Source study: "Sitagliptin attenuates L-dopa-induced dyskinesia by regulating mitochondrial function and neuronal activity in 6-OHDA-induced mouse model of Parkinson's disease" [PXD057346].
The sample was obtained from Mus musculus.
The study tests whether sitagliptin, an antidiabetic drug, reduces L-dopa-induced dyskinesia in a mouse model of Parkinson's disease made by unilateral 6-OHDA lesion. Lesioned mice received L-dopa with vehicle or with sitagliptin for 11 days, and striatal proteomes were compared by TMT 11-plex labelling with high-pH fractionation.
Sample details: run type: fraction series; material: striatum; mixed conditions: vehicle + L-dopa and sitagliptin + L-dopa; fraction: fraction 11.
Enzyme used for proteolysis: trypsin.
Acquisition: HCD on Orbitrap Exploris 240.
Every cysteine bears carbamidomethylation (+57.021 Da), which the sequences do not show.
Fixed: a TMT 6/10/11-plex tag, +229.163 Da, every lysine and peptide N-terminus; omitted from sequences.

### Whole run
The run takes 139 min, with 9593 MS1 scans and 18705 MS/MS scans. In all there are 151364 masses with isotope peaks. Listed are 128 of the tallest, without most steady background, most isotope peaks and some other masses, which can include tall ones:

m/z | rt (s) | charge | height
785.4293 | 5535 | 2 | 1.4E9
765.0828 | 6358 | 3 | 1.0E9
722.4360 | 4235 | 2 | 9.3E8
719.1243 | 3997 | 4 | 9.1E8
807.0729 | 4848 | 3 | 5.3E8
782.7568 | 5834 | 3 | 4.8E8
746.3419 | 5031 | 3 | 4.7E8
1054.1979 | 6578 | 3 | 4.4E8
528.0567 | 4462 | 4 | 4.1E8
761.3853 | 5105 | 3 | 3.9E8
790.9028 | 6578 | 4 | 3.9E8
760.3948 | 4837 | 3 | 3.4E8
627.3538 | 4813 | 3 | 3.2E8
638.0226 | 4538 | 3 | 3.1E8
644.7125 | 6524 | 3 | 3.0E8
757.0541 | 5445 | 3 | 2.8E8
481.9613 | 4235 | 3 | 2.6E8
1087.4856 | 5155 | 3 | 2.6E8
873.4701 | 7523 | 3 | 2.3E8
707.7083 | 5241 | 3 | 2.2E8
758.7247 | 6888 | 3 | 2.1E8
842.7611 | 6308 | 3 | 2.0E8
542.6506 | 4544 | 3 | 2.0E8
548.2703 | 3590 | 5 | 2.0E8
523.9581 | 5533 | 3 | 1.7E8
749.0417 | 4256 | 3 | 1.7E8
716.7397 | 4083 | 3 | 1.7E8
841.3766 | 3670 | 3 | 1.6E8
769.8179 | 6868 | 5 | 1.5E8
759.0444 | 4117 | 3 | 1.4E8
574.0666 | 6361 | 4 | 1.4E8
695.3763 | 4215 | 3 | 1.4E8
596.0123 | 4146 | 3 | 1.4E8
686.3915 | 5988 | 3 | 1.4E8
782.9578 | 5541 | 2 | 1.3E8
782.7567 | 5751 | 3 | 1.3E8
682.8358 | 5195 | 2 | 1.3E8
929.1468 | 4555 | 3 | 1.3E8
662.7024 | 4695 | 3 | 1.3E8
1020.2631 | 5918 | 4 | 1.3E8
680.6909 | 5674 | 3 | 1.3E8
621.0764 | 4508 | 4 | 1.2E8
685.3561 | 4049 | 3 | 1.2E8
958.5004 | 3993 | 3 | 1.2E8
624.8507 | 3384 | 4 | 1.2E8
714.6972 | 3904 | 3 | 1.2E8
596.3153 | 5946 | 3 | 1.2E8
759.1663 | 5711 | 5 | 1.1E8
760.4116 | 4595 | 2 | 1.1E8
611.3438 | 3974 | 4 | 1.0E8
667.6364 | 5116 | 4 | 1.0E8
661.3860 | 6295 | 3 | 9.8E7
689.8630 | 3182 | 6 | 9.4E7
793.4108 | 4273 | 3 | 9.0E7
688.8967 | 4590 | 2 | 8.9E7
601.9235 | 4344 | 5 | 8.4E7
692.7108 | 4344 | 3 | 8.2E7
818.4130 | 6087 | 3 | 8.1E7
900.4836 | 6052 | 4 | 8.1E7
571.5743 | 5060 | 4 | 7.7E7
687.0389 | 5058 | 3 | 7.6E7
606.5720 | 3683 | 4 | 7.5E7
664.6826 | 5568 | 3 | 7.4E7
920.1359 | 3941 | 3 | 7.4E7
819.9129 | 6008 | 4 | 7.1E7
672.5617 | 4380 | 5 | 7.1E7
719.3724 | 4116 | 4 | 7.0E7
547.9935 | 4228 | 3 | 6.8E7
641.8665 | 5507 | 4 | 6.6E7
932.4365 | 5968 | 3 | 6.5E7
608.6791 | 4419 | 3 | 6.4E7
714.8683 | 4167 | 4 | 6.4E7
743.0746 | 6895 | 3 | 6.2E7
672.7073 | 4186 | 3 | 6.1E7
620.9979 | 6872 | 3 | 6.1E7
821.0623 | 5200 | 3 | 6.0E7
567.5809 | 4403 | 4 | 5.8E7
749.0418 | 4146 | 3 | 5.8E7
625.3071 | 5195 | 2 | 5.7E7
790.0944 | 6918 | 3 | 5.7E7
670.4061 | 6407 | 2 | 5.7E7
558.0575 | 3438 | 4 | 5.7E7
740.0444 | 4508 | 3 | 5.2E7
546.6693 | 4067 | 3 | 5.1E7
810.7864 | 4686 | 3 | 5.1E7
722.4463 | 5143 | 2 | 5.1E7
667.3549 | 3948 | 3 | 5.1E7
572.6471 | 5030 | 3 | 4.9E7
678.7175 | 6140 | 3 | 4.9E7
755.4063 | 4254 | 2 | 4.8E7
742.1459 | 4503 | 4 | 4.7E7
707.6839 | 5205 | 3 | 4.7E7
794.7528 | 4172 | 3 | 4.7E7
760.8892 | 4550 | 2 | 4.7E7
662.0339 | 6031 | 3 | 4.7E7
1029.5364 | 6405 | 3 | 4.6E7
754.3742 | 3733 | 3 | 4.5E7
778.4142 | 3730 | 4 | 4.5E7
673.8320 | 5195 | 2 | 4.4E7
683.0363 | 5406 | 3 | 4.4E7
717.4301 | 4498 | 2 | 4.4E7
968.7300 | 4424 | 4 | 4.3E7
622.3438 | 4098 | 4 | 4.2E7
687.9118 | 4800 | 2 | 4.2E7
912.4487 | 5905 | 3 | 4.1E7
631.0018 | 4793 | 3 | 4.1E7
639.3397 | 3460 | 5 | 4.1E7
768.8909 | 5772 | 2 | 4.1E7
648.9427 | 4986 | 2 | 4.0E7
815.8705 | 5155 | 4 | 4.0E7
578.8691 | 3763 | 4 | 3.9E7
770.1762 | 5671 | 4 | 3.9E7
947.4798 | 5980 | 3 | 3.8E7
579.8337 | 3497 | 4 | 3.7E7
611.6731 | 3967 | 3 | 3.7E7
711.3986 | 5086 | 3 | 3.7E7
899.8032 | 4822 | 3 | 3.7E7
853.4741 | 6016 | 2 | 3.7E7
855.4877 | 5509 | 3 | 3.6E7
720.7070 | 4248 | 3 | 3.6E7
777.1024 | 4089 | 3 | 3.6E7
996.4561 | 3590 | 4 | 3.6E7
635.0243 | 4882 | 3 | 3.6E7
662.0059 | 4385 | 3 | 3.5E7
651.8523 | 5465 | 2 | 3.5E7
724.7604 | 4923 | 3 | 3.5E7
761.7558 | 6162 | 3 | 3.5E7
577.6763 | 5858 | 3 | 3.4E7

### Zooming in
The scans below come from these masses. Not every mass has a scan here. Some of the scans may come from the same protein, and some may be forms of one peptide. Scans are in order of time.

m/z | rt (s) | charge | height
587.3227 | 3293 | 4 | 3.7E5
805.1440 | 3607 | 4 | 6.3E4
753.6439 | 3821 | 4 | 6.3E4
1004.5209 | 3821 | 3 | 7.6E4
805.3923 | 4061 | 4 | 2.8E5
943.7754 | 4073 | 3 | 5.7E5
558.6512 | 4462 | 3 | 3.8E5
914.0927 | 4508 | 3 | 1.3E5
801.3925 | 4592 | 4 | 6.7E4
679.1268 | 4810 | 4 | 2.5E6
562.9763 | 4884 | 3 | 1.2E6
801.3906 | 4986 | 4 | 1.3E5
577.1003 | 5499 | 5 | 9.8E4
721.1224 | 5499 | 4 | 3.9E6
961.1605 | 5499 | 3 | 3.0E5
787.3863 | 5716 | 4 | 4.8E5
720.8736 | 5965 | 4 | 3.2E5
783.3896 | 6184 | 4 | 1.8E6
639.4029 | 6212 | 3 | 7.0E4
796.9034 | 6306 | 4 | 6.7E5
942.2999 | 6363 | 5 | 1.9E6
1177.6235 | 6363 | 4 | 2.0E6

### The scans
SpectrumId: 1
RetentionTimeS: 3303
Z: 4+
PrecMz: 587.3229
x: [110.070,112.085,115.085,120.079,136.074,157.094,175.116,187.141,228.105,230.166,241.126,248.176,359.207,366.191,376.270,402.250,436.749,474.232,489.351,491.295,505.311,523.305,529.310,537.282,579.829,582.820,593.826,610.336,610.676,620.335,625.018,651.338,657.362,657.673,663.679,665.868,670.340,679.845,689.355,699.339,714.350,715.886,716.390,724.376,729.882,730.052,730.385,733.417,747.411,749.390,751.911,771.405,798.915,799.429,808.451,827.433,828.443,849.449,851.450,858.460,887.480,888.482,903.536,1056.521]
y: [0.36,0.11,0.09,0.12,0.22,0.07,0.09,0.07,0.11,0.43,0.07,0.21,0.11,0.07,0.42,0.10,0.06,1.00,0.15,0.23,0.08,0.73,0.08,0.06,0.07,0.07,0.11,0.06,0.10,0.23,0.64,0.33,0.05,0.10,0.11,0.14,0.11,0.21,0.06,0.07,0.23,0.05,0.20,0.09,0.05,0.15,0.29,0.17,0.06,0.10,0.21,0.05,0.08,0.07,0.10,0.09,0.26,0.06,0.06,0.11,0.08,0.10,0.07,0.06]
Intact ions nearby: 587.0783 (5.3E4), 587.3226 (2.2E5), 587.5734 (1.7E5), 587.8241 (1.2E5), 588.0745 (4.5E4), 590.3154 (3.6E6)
Proposed peptide: EDTRLATGLDGVRIEN[Deamidated]K, probability 99%
Protein: Opioid binding protein/cell adhesion molecule-like (Opcml, G5E8G3)
Ions assigned: b2+ 474.23; y7++ 523.31; y15+++ 625.02; intact tag 230.17; y1+ 376.27; b10++ 651.34; y3+ 620.34; b4-NH3+ 714.35; y2+ 491.30; b11++ 679.85; y12++ 751.91; y11++ 716.39; y4+ 733.42; y10++ 665.87; b1+ 359.21; b9++ 593.83; Imm-R-NH3 112.09; y13++ 808.45; b16+++ 657.67; b5-NH3+ 827.43; b13-NH3++ 798.92; b4++ 366.19; int. GV 157.09; precursor-H2O++++ 582.82; b8++ 537.28; y5-NH3++ 436.75; y10-NH3++ 657.36

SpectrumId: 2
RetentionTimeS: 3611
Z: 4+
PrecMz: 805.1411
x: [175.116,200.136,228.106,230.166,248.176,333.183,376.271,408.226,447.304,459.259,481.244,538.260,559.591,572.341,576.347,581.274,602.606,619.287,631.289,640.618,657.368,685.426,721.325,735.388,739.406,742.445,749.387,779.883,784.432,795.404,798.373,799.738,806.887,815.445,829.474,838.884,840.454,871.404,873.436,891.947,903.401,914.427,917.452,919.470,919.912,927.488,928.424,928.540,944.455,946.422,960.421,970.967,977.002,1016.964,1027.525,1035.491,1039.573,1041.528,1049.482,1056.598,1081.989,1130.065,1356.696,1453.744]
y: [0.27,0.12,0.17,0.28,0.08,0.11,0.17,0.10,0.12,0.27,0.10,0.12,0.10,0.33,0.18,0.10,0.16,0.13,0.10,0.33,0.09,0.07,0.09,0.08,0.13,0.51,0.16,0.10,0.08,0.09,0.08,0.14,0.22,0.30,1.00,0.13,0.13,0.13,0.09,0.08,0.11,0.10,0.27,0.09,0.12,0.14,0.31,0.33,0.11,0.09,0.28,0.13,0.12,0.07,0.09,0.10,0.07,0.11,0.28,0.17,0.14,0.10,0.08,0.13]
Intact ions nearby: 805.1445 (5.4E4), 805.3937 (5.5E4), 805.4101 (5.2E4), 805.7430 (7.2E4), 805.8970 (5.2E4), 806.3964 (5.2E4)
Proposed peptide: RVTNDARENEM[Oxidation]DENLEQVSGIIGNLR, probability 90%
Protein: Synaptosomal-associated protein 25 (Snap25, P60879)
Ions assigned: y8+ 829.47; y7+ 742.45; y9+ 928.54; y5+ 572.34; b14+++ 640.62; b5+ 815.45; b14++ 960.42; intact tag 230.17; y4+ 459.26; y1+ 175.12; y10+ 1056.60; b13+++ 602.61; b12++ 838.88; b13++ 903.40; b12+++ 559.59; b5++ 408.23; b16+++ 721.33; y6+ 685.43; y10-NH3+ 1039.57; b15++ 1016.96

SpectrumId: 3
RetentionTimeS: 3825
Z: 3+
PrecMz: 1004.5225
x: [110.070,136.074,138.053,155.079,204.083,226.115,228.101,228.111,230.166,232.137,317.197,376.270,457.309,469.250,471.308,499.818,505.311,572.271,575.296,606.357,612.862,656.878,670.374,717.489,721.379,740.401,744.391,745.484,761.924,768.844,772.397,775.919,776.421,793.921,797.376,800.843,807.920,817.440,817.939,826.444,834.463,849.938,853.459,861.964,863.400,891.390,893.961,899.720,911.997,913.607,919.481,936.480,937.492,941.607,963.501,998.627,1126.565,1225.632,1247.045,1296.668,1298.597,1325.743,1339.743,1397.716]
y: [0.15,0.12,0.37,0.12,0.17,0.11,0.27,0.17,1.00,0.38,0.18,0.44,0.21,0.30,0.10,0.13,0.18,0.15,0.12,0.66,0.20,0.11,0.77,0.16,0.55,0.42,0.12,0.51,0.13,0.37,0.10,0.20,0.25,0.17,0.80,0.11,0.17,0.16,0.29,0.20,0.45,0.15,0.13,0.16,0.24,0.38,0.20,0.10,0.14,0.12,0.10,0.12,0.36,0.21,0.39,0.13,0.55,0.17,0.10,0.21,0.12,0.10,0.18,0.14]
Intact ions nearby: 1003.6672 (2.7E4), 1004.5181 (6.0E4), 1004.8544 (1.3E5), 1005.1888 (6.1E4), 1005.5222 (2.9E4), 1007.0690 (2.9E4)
Proposed peptide: SAKPVGPEDM[Oxidation]GATAVYELDTEK, probability 99%
Protein: RING finger protein 113A (Rnf113a2, Q9D7A3)
Ions assigned: intact tag 230.17; b9++ 670.37; y3+ 606.36; y4+ 721.38; y7+ 1126.57; b3+ 745.48; y5+ 834.46; y1+ 376.27; y6+ 963.50; y9+ 1296.67; b5+ 941.61; b8++ 612.86; b14++ 893.96; y2+ 505.31; b1+ 317.20; b9+ 1339.74; b12++ 807.92; y8+ 1225.63; y5-NH3+ 817.44; a3+ 717.49; y10+ 1397.72; b6+ 998.63; b6++ 499.82; a5+ 913.61; int. GP 155.08; Imm-Y 136.07; b11++ 772.40; b5++ 471.31

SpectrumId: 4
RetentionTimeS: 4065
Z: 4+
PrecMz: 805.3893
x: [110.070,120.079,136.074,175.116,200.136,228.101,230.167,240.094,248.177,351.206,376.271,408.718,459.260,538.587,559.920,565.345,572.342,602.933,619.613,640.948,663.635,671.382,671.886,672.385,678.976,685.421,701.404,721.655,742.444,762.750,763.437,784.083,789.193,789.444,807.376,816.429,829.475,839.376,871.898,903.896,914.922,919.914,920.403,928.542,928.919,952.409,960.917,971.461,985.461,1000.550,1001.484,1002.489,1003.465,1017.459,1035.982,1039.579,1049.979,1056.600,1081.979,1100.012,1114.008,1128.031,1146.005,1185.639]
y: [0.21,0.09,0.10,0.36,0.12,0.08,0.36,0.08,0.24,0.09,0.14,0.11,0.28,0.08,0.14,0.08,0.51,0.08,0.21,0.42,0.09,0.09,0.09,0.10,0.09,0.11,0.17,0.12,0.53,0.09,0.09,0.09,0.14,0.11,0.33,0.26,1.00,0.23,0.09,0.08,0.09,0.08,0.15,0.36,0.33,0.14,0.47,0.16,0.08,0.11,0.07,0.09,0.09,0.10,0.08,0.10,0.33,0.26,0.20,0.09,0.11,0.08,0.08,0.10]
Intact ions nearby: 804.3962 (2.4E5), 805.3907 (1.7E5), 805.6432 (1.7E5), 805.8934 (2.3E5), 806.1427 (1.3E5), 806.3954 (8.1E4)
Against scan 2, the neutral mass is about 0.99 Da heavier. The peaks in common include that scan's y1+, y4+, y5+, y6+, y7+, y8+, y9+ and y10+. Shifted by that mass, divided by the ion's charge: scan 2's b5+ to 816.43, b5++ to 408.72, b12++ to 839.38, b12+++ to 559.92, b13++ to 903.90.
Proposed peptide: RVTN[Deamidated]DARENEM[Oxidation]DENLEQVSGIIGNLR, probability 98%
Protein: Synaptosomal-associated protein 25 (Snap25, P60879)
Ions assigned: y8+ 829.48; y7+ 742.44; y5+ 572.34; b14++ 960.92; b14+++ 640.95; y9+ 928.54; intact tag 230.17; y1+ 175.12; y4+ 459.26; y10+ 1056.60; b5+ 816.43; b12++ 839.38; b16++ 1081.98; b4+ 701.40; b14-NH3++ 952.41; b12+++ 559.92; b16+++ 721.66; y6+ 685.42; b5++ 408.72; y11+ 1185.64; y10-NH3+ 1039.58; b15++ 1017.46; b4++ 351.21; b13++ 903.90; b13+++ 602.93; b17++ 1146.01

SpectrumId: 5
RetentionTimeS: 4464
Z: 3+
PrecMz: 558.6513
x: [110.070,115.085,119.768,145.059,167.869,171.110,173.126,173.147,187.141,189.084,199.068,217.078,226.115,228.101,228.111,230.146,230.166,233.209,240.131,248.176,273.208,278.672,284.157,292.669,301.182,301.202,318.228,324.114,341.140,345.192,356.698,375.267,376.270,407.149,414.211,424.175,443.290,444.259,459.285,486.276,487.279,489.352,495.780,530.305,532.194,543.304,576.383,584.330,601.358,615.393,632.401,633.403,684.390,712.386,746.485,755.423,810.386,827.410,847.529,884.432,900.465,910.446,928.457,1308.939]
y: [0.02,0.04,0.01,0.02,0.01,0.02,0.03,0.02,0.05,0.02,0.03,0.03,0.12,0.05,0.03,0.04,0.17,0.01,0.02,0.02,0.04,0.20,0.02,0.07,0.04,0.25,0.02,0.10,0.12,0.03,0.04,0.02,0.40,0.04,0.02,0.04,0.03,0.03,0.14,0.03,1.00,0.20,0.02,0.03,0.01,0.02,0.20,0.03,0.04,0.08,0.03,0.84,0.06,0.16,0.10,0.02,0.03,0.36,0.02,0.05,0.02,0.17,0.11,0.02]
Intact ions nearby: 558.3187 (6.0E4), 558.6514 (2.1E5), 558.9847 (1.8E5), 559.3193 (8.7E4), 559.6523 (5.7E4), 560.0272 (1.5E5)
Proposed peptide: AWPQDTIGSLK, probability 99%
Protein: Transmembrane and ubiquitin-like domain-containing protein 1 (Tmub1, Q9JMG3)
Ions assigned: b2+ 487.28; y4+ 633.40; y1+ 376.27; b5+ 827.41; b1+ 301.20; y2+ 489.35; y3+ 576.38; b6-H2O+ 910.45; intact tag 230.17; b4+ 712.39; a2+ 459.29; int. PQD 341.14; int. PQ 226.12; b6+ 928.46; y5+ 746.49; y4-H2O+ 615.39; a4+ 684.39; a1+ 273.21; int. DT 217.08; int. DT-H2O 199.07; b5-NH3+ 810.39; b3+ 584.33; a6+ 900.47; int. GS 145.06; int. DT-CO 189.08; int. IG 171.11; y6+ 847.53

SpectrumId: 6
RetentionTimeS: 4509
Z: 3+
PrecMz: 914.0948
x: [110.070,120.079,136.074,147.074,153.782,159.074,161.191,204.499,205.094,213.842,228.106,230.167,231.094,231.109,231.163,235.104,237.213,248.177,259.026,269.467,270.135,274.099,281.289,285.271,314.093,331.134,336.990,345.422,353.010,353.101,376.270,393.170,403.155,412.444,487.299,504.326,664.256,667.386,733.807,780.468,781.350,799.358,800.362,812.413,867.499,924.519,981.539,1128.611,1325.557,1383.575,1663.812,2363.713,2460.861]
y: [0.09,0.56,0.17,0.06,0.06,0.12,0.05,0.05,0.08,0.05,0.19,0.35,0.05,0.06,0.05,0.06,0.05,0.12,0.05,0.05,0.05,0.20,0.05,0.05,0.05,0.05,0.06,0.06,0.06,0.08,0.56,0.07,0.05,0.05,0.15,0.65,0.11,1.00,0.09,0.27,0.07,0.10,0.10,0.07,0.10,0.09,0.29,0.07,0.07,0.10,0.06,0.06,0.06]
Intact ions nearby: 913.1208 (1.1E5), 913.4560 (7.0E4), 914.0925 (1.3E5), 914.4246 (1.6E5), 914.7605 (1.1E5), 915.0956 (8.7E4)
Proposed peptide: no confident match

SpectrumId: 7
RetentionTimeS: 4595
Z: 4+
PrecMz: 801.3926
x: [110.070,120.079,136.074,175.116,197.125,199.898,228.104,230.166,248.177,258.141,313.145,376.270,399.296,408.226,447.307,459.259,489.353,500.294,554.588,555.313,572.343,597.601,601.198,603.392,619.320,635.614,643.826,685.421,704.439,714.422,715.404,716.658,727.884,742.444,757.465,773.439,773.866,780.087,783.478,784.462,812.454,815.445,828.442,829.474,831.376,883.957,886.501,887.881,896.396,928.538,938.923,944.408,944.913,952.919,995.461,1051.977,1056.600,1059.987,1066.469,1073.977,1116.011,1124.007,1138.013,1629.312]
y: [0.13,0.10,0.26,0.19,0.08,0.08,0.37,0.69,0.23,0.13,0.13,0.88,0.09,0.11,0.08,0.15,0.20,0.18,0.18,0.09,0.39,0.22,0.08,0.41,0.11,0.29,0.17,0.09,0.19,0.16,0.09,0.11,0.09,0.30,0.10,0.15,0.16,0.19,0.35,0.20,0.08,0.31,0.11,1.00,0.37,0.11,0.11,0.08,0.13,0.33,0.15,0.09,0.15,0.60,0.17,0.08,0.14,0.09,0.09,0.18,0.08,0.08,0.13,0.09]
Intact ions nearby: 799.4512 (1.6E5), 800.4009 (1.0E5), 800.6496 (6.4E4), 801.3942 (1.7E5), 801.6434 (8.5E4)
Compared with scan 4, the neutral mass is about 15.99 Da lighter. Shared peaks include scan 4's y1+, y4+, y5+, y6+, y7+, y8+, y9+ and y10+. Shifted by that mass, divided by the ion's charge: scan 4's b12++ to 831.38, b12+++ to 554.59, b13+++ to 597.60, b14++ to 952.92, b14+++ to 635.61.
Proposed peptide: RVTNDAREN[Deamidated]EMDENLEQVSGIIGNLR, probability 95%
Protein: Synaptosomal-associated protein 25 (Snap25, P60879)
Ions assigned: y8+ 829.47; intact tag 230.17; b14++ 952.92; y5+ 572.34; b12++ 831.38; y9+ 928.54; b5+ 815.45; y7+ 742.44; b14+++ 635.61; b13+++ 597.60; y1+ 175.12; b16++ 1073.98; b12+++ 554.59; b9++ 643.83; b11++ 773.87; y4+ 459.26; b14-NH3++ isotope 944.91; y10+ 1056.60; int. SGI 258.14; b17++ 1138.01; b5++ 408.23; b14-NH3++ 944.41; y5-NH3+ 555.31; y6+ 685.42; y8-NH3+ 812.45

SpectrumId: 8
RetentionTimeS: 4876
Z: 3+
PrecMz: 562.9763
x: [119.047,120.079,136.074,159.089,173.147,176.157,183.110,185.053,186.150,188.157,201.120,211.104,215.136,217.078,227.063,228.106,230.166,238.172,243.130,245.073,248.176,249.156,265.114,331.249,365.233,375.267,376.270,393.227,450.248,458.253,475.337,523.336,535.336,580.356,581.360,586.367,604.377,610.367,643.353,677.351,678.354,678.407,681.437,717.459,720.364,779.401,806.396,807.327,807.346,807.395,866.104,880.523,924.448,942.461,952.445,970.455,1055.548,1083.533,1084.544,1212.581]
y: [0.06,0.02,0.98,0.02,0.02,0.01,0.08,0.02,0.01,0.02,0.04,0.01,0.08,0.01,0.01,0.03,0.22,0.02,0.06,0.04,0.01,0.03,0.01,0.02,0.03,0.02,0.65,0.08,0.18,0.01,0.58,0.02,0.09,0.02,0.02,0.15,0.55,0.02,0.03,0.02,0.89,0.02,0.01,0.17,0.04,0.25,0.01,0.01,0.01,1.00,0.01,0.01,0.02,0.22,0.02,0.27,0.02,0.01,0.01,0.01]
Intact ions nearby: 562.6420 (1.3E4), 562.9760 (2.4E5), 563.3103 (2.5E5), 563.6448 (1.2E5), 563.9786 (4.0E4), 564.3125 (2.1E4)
Proposed peptide: YGIDEYLEVK, probability 99%
Protein: Succinate-semialdehyde dehydrogenase, mitochondrial (Aldh5a1, Q8BWF0)
Ions assigned: b5+ 807.40; Imm-Y 136.07; b4+ 678.35; y1+ 376.27; y2+ 475.34; y3+ 604.38; b6+ 970.46; a5+ 779.40; a6+ 942.46; intact tag 230.17; b2+ 450.25; y4+ 717.46; y3-H2O+ 586.37; a3+ 535.34; int. LE-CO 215.14; b1+ 393.23; int. LE 243.13; int. DE 245.07; a1+ 365.23; b6-H2O+ 952.45; y2++ 238.17; a7+ 1055.55; y5+ 880.52; int. DE-CO 217.08; b7+ isotope 1084.54; b7+ 1083.53; int. DE-H2O 227.06; b8+ 1212.58

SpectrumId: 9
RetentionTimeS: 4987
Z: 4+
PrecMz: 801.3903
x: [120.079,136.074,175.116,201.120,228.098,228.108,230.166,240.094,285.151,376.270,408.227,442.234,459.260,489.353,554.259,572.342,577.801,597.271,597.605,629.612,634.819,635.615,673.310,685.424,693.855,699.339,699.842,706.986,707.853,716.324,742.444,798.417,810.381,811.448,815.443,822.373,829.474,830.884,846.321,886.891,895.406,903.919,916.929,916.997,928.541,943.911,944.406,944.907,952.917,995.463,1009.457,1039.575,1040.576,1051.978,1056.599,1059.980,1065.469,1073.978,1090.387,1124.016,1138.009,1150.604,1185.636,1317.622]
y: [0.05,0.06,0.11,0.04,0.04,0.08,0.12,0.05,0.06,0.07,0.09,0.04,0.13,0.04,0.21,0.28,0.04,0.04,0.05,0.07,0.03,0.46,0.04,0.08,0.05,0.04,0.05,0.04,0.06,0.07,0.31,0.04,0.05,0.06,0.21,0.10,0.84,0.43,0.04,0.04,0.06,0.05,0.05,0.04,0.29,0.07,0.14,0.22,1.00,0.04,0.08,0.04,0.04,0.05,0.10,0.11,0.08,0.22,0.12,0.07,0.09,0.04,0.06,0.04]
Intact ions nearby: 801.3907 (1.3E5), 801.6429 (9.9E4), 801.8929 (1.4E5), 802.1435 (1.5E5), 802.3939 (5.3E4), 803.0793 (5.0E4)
Same precursor as scan 7, but 7 min later. A modification may sit on another residue here, which would move the fragments between the two sites. The peaks in common include scan 7's y1+, y4+, y5+, y6+, y7+, y8+, y9+ and y10+.
Proposed peptide: RVTNDARENEMDEN[Deamidated]LEQVSGIIGNLR, probability 99%
Protein: Synaptosomal-associated protein 25 (Snap25, P60879)
Ions assigned: b14++ 952.92; y8+ 829.47; b14+++ 635.62; b12++ 830.88; y7+ 742.44; y9+ 928.54; y5+ 572.34; b16++ 1073.98; b14-NH3++ isotope 944.91; b5+ 815.44; b12+++ 554.26; b14-NH3++ 944.41; y4+ 459.26; intact tag 230.17; y1+ 175.12; b12-NH3++ 822.37; y10+ 1056.60; b5++ 408.23; b17++ 1138.01; b16-NH3++ 1065.47; y6+ 685.42; b15++ 1009.46; b14-H2O++ 943.91; b16+++ 716.32; int. IGN 285.15; b13++ 895.41; y11+ 1185.64; b10++ 707.85; b13+++ isotope 597.61; b10-NH3++ isotope 699.84; b5-NH3+ 798.42; b13+++ 597.27; b15+++ 673.31; y10-NH3+ isotope 1040.58; b13-NH3++ 886.89; y10-NH3+ 1039.58; b8-NH3++ 577.80; b10-NH3++ 699.34; y4-NH3+ 442.23; int. VT 201.12; b9-NH3++ 634.82

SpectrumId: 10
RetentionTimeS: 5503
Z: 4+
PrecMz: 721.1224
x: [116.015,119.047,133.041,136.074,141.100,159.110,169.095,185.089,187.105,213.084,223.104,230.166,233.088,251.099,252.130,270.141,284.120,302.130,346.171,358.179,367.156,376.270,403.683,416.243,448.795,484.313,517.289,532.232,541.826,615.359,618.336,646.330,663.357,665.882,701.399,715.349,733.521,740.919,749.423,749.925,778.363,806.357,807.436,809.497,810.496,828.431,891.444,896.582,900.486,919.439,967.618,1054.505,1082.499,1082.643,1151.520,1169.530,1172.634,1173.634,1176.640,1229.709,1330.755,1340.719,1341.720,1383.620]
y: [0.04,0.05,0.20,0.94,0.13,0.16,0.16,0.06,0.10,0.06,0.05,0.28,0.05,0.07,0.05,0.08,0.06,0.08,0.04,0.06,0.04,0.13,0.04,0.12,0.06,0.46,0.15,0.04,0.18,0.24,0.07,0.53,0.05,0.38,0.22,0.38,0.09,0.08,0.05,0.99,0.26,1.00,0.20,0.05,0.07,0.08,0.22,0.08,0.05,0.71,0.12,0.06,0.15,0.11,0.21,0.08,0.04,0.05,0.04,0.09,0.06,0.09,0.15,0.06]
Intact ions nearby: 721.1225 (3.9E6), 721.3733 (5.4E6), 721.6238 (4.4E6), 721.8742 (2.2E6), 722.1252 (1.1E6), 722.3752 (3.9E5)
Proposed peptide: WTECLYSVDPATFDAYKK, probability 99%
Protein: Oxysterol-binding protein-related protein 1 (Osbpl1a, Q91XL9)
Ions assigned: b4+ 806.36; y9++ 749.93; Imm-Y 136.07; b5+ 919.44; b3+ 646.33; y4++ 484.31; y7++ 665.88; intact tag 230.17; a4+ 778.36; y6++ 615.36; y8++ 701.40; a5+ 891.44; b7-H2O+ 1151.52; Imm-C(cam) 133.04; y10++ 807.44; y5++ 541.83; int. SV-CO 159.11; int. PA 169.10; b2+ 517.29; b6+ 1082.50; y1+ 376.27; int. PA-CO 141.10; b1+ 416.24; y4+ 967.62; y5+ 1082.64; int. SV 187.11; y2+ 733.52; y6+ 1229.71; y3+ 896.58; b7+ 1169.53; y9-H2O++ 740.92; int. SVD 302.13; int. PAT 270.14; int. YS 251.10; a3+ 618.34; int. DP 213.08; b9+ 1383.62; y3++ 448.80; y7+ 1330.76; int. DPA 284.12; int. DP-CO 185.09; a6+ 1054.51; int. YS-H2O 233.09; y12++ 900.49; int. PAT-H2O 252.13; int. YS-CO 223.10; int. PATFD 532.23

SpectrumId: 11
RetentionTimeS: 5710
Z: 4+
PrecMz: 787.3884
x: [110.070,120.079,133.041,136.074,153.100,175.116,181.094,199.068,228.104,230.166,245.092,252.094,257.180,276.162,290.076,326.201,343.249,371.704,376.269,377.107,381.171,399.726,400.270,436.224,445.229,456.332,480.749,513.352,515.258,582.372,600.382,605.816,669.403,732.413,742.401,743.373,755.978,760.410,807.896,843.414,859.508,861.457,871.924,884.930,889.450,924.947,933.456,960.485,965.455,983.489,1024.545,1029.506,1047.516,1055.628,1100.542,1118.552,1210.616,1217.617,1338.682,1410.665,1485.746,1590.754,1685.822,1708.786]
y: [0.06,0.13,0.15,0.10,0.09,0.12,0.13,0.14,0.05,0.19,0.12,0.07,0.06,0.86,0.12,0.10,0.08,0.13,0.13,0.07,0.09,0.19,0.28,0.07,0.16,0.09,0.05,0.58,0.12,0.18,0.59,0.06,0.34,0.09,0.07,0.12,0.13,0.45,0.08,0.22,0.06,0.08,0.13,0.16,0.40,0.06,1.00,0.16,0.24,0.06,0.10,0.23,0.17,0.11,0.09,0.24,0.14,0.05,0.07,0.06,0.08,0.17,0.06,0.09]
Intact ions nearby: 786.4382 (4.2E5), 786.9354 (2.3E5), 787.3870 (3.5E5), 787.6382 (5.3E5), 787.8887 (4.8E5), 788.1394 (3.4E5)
Proposed peptide: GILSCEASAVPM[Oxidation]AEFQWFKEDTR, probability 99%
Protein: Opioid binding protein/cell adhesion molecule-like (Opcml, G5E8G3)
Ions assigned: y13-CH4SO++ 933.46; y2+ 276.16; b4+ 600.38; b3+ 513.35; b5+ 760.41; b6+ 889.45; b2+ 400.27; y13++ 965.46; b9+ 1118.55; b8-H2O+ 1029.51; y11++ 843.41; intact tag 230.17; b4-H2O+ 582.37; b8+ 1047.52; b7+ 960.49; Imm-C(cam) 133.04; y7+ 1210.62; Imm-F 120.08; y1+ 175.12; int. PM[Oxidation] 245.09; y9++ 743.37; int. CE 290.08; y6+ 1024.55; b9-H2O+ 1100.54; a5+ 732.41; a6+ 861.46; y9+ 1485.75; y10++ 807.90; b5-H2O+ 742.40; y8+ 1338.68; int. SCE 377.11; y7++ 605.82; y11+ 1685.82; b10+ 1217.62

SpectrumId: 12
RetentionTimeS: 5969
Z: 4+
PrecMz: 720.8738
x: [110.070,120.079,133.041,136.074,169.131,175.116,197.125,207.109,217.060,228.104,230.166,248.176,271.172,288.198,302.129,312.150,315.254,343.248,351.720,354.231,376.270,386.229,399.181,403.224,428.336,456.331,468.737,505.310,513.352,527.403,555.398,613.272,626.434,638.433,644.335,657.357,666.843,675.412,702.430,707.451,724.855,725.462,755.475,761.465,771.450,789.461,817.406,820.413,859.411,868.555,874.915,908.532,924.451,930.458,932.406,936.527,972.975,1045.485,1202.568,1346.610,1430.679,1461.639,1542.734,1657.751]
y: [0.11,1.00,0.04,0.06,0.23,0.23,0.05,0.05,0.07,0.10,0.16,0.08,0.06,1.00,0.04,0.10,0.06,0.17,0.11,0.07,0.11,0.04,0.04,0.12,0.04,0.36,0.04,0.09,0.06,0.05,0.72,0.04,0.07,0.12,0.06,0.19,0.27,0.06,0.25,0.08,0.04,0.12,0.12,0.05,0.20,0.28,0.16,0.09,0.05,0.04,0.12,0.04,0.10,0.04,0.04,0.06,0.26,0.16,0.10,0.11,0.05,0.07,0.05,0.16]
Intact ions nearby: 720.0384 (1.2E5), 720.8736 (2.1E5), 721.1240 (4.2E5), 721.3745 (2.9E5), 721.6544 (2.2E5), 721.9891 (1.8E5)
Proposed peptide: IIVM[Oxidation]SFPVDSVDIGFRNQVDDIR, probability 99%
Protein: Auxilin (Dnajc6, Q80TZ3)
Ions assigned: Imm-F 120.08; y2+ 288.20; b3+ 555.40; b2+ 456.33; b5+ 789.46; y11++ 666.84; y17++ 972.98; b4+ 702.43; y1+ 175.12; int. PV-CO 169.13; b5-H2O+ 771.45; b1+ 343.25; y14++ 817.41; intact tag 230.17; b5-CH4SO+ 725.46; b4-CH4SO+ 638.43; y15++ 874.92; y3+ 403.22; y10-NH3+ 1202.57; int. PVD 312.15; y16++ 924.45; a1+ 315.25; b6+ 936.53; y2-NH3+ 271.17; int. PV 197.13; a3+ 527.40; a5+ 761.47; y7+ 859.41; y12-NH3+ 1430.68; int. VDS 302.13; int. PVDSVD 613.27; int. PVDS 399.18; a6+ 908.53; a2+ 428.34

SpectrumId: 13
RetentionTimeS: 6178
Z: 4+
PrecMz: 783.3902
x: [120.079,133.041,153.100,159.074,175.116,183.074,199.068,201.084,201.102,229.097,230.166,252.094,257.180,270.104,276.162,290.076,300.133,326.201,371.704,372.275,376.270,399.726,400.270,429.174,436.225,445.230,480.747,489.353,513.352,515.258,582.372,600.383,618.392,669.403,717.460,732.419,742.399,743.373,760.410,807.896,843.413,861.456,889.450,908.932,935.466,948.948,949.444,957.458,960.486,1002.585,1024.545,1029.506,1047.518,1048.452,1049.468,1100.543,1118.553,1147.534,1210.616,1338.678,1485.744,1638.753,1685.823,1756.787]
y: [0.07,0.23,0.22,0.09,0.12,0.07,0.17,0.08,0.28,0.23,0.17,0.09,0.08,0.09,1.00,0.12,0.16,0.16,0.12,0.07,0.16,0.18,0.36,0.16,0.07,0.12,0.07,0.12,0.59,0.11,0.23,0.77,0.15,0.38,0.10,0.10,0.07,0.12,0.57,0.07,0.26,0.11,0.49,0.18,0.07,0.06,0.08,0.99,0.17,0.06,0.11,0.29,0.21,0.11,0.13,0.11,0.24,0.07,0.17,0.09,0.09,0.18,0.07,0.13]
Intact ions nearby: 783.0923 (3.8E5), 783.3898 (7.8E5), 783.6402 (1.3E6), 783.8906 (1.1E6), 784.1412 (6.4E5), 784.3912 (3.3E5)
Compared with scan 11, this peptide measures about 15.99 Da lighter. Recurring here: that scan's y6+, y7+, y8+, y9+, y9++, y10++, y11+ and y11++. Shifted by that mass, divided by the ion's charge: scan 11's y13++ to 957.46.
Proposed peptide: GILSCEASAVPMAEFQWFKEDTR, probability 99%
Protein: Opioid binding protein/cell adhesion molecule-like (Opcml, G5E8G3)
Ions assigned: y2+ 276.16; y13++ 957.46; b4+ 600.38; b3+ 513.35; b5+ 760.41; b6+ 889.45; b2+ 400.27; b8-H2O+ 1029.51; int. PM-CO 201.10; y11++ 843.41; b9+ 1118.55; Imm-C(cam) 133.04; int. PM 229.10; b4-H2O+ 582.37; b8+ 1047.52; y12++ 908.93; b7+ 960.49; intact tag 230.17; y7+ 1210.62; int. PMAE 429.17; int. PMA 300.13; int. CE 290.08; y1+ 175.12; y9++ 743.37; y6+ 1024.55; b9-H2O+ 1100.54; a6+ 861.46; a5+ 732.42; y8+ 1338.68; int. AS 159.07; y9+ 1485.74; int. EA 201.08; y13-NH3++ isotope 949.44; b5-H2O+ 742.40; int. EA-H2O 183.07; a2+ 372.28; Imm-F 120.08; y11+ 1685.82; y10++ 807.90; y13-NH3++ 948.95

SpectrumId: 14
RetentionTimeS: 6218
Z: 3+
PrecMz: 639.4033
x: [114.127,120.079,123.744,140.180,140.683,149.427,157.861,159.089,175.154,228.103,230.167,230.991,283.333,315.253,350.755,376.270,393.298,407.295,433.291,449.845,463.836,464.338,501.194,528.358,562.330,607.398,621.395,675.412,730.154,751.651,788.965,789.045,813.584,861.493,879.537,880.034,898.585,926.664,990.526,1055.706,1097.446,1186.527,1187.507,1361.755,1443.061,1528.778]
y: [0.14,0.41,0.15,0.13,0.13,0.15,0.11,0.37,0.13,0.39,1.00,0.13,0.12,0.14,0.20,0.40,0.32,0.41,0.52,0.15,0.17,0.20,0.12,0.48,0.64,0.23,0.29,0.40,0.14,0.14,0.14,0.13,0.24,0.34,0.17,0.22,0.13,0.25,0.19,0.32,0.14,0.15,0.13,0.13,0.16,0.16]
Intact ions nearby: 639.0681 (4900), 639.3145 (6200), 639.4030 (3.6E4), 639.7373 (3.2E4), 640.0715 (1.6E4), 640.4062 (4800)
Proposed peptide: LKILEWIEGK, probability 99%
Protein: Auxilin (Dnajc6, Q80TZ3)
Ions assigned: intact tag 230.17; y3+ 562.33; y2+ 433.29; b5++ 528.36; b3++ 407.30; y1+ 376.27; y4+ 675.41; Imm-W 159.09; y5+ 861.49; b5+ 1055.71; b6++ 621.40; b4+ 926.66; b3+ 813.58; b2++ 350.76; y6+ 990.53; b4++ 463.84; a1+ 315.25

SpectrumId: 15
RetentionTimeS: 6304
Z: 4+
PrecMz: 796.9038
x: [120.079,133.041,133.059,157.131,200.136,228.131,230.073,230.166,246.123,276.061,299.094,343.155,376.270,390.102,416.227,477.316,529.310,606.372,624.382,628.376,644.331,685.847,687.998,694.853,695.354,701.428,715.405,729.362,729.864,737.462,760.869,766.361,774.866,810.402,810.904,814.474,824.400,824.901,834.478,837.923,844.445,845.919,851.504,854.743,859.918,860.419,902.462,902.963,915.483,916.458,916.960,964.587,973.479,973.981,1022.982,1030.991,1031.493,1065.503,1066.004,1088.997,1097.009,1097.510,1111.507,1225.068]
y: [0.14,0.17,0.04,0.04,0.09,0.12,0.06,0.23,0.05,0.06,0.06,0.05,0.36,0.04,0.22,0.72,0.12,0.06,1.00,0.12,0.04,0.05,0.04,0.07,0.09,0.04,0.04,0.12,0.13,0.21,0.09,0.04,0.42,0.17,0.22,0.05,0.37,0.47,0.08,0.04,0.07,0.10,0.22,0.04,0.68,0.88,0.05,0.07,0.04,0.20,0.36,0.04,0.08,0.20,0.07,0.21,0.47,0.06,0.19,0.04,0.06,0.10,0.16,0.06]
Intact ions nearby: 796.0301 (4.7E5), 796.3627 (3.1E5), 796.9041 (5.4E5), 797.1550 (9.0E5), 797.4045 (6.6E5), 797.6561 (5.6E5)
Proposed peptide: ADIVSEASRETCVALNDCLNLFTK, probability 99%
Protein: Oxysterol-binding protein-related protein 1 (Osbpl1a, Q91XL9)
Ions assigned: y3+ 624.38; b14++ isotope 860.42; y2+ 477.32; b14++ 859.92; b13++ isotope 824.90; b17++ isotope 1031.49; b12++ 774.87; b13++ 824.40; y1+ 376.27; b15++ isotope 916.96; intact tag 230.17; b2+ 416.23; y5+ 851.50; y4+ 737.46; b17++ 1030.99; b15++ 916.46; Imm-C(cam) 133.04; Imm-F 120.08; b3+ 529.31; int. LN 228.13; b4+ 628.38; int. LN-CO 200.14; b11++ isotope 695.35; y5-NH3+ 834.48; b16++ 973.48; b11++ 694.85; b6+ 844.45; y3-H2O+ 606.37; int. DC 276.06; int. ND 230.07; int. LND 343.16; b11-H2O++ 685.85; int. NDC 390.10; b10++ 644.33; b12-NH3++ 766.36; b5+ 715.41; b7+ 915.48; y6+ 964.59

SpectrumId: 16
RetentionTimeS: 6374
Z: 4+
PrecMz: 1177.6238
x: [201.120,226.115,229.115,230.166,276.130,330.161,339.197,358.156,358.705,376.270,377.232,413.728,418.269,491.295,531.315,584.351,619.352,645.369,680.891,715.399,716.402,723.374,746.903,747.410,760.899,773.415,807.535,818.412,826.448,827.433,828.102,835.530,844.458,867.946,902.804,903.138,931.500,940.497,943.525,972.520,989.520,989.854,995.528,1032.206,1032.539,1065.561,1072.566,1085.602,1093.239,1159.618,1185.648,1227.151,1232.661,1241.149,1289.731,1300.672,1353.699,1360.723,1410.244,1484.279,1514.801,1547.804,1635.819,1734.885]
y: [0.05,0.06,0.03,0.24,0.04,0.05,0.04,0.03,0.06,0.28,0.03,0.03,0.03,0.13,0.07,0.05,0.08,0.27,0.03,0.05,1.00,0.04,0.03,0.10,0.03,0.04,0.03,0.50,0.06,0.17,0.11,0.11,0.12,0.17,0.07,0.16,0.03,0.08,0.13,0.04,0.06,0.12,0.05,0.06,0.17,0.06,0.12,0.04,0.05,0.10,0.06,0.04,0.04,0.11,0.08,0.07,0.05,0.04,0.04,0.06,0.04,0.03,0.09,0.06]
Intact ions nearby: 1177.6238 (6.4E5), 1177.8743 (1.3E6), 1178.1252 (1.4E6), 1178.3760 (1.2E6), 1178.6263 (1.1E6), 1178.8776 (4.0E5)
Proposed peptide: FTKPELDACDVPEKYPQLFQVTLDIEVQPQDK, probability 99%
Protein: Auxilin (Dnajc6, Q80TZ3)
Ions assigned: y4+ 716.40; b10++ 818.41; y1+ 376.27; b7++ 645.37; intact tag 230.17; b11++ 867.95; b20+++ isotope 1032.54; y5-NH3+ 827.43; b17+++ isotope 903.14; y2+ 491.30; y6+ 943.53; b19+++ isotope 989.85; y5+ 844.46; y7+ 1072.57; b15++ 1241.15; b3+ 835.53; b14++ 1159.62; int. PEKY 747.41; b10+ 1635.82; y3+ 619.35; b18+++ 940.50; b7+ 1289.73; b17+++ 902.80; y9+ 1300.67; b5++ 531.32; y5-H2O+ 826.45; b20+++ 1032.21; b19+++ 989.52; y4++ 358.71; y8+ 1185.65; b11+ 1734.89; int. PQ 226.12; y16++ 1065.56; int. TLD 330.16; b17++ 1353.70; int. KPE 584.35; int. VT 201.12; b14+++ 773.42; b18++ 1410.24; y11+ 1514.80; int. PEKYPQ 972.52; int. PQL 339.20; int. FQ 276.13; b8++ 680.89; b3++ 418.27; b1+ 377.23; y5-H2O++ 413.73; b9++ 760.90; int. ELD 358.16; a3+ 807.54; int. LD 229.12; b20++ 1547.80

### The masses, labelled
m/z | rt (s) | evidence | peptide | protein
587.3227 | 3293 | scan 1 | EDTRLATGLDGVRIEN[Deamidated]K | Opcml
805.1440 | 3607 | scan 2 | RVTNDARENEM[Oxidation]DENLEQVSGIIGNLR | Snap25
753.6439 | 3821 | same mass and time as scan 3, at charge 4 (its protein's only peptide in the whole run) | SAKPVGPEDM[Oxidation]GATAVYELDTEK | Rnf113a2 (rests on one peptide)
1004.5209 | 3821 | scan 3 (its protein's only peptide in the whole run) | SAKPVGPEDM[Oxidation]GATAVYELDTEK | Rnf113a2 (rests on one peptide)
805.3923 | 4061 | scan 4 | RVTN[Deamidated]DARENEM[Oxidation]DENLEQVSGIIGNLR | Snap25
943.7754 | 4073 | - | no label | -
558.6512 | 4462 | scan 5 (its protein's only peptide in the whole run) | AWPQDTIGSLK | Tmub1 (rests on one peptide)
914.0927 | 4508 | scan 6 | no label | -
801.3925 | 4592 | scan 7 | RVTNDAREN[Deamidated]EMDENLEQVSGIIGNLR | Snap25
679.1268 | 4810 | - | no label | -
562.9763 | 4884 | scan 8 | YGIDEYLEVK | Aldh5a1
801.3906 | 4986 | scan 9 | RVTNDARENEMDEN[Deamidated]LEQVSGIIGNLR | Snap25
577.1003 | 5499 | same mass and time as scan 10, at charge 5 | WTECLYSVDPATFDAYKK | Osbpl1a
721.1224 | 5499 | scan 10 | WTECLYSVDPATFDAYKK | Osbpl1a
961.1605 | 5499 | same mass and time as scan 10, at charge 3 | WTECLYSVDPATFDAYKK | Osbpl1a
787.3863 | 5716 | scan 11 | GILSCEASAVPM[Oxidation]AEFQWFKEDTR | Opcml
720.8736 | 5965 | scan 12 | IIVM[Oxidation]SFPVDSVDIGFRNQVDDIR | Dnajc6
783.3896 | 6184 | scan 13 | GILSCEASAVPMAEFQWFKEDTR | Opcml
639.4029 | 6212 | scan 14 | LKILEWIEGK | Dnajc6
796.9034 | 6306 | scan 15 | ADIVSEASRETCVALNDCLNLFTK | Osbpl1a
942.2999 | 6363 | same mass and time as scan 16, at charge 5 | FTKPELDACDVPEKYPQLFQVTLDIEVQPQDK | Dnajc6
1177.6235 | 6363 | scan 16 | FTKPELDACDVPEKYPQLFQVTLDIEVQPQDK | Dnajc6

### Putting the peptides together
- Scans 1, 11 and 13: 2 peptides of Opioid binding protein/cell adhesion molecule-like (Opcml, G5E8G3). These scans cover residues 240-275 of its 345 residues.
- Scans 10 and 15: 2 peptides of Oxysterol-binding protein-related protein 1 (Osbpl1a, Q91XL9). These scans cover residues 401-424 and 775-792 of its 950 residues.
- Scans 12, 14 and 16: 3 peptides of Auxilin (Dnajc6, Q80TZ3). These scans cover residues 98-120, 364-395 and 845-854 of its 938 residues.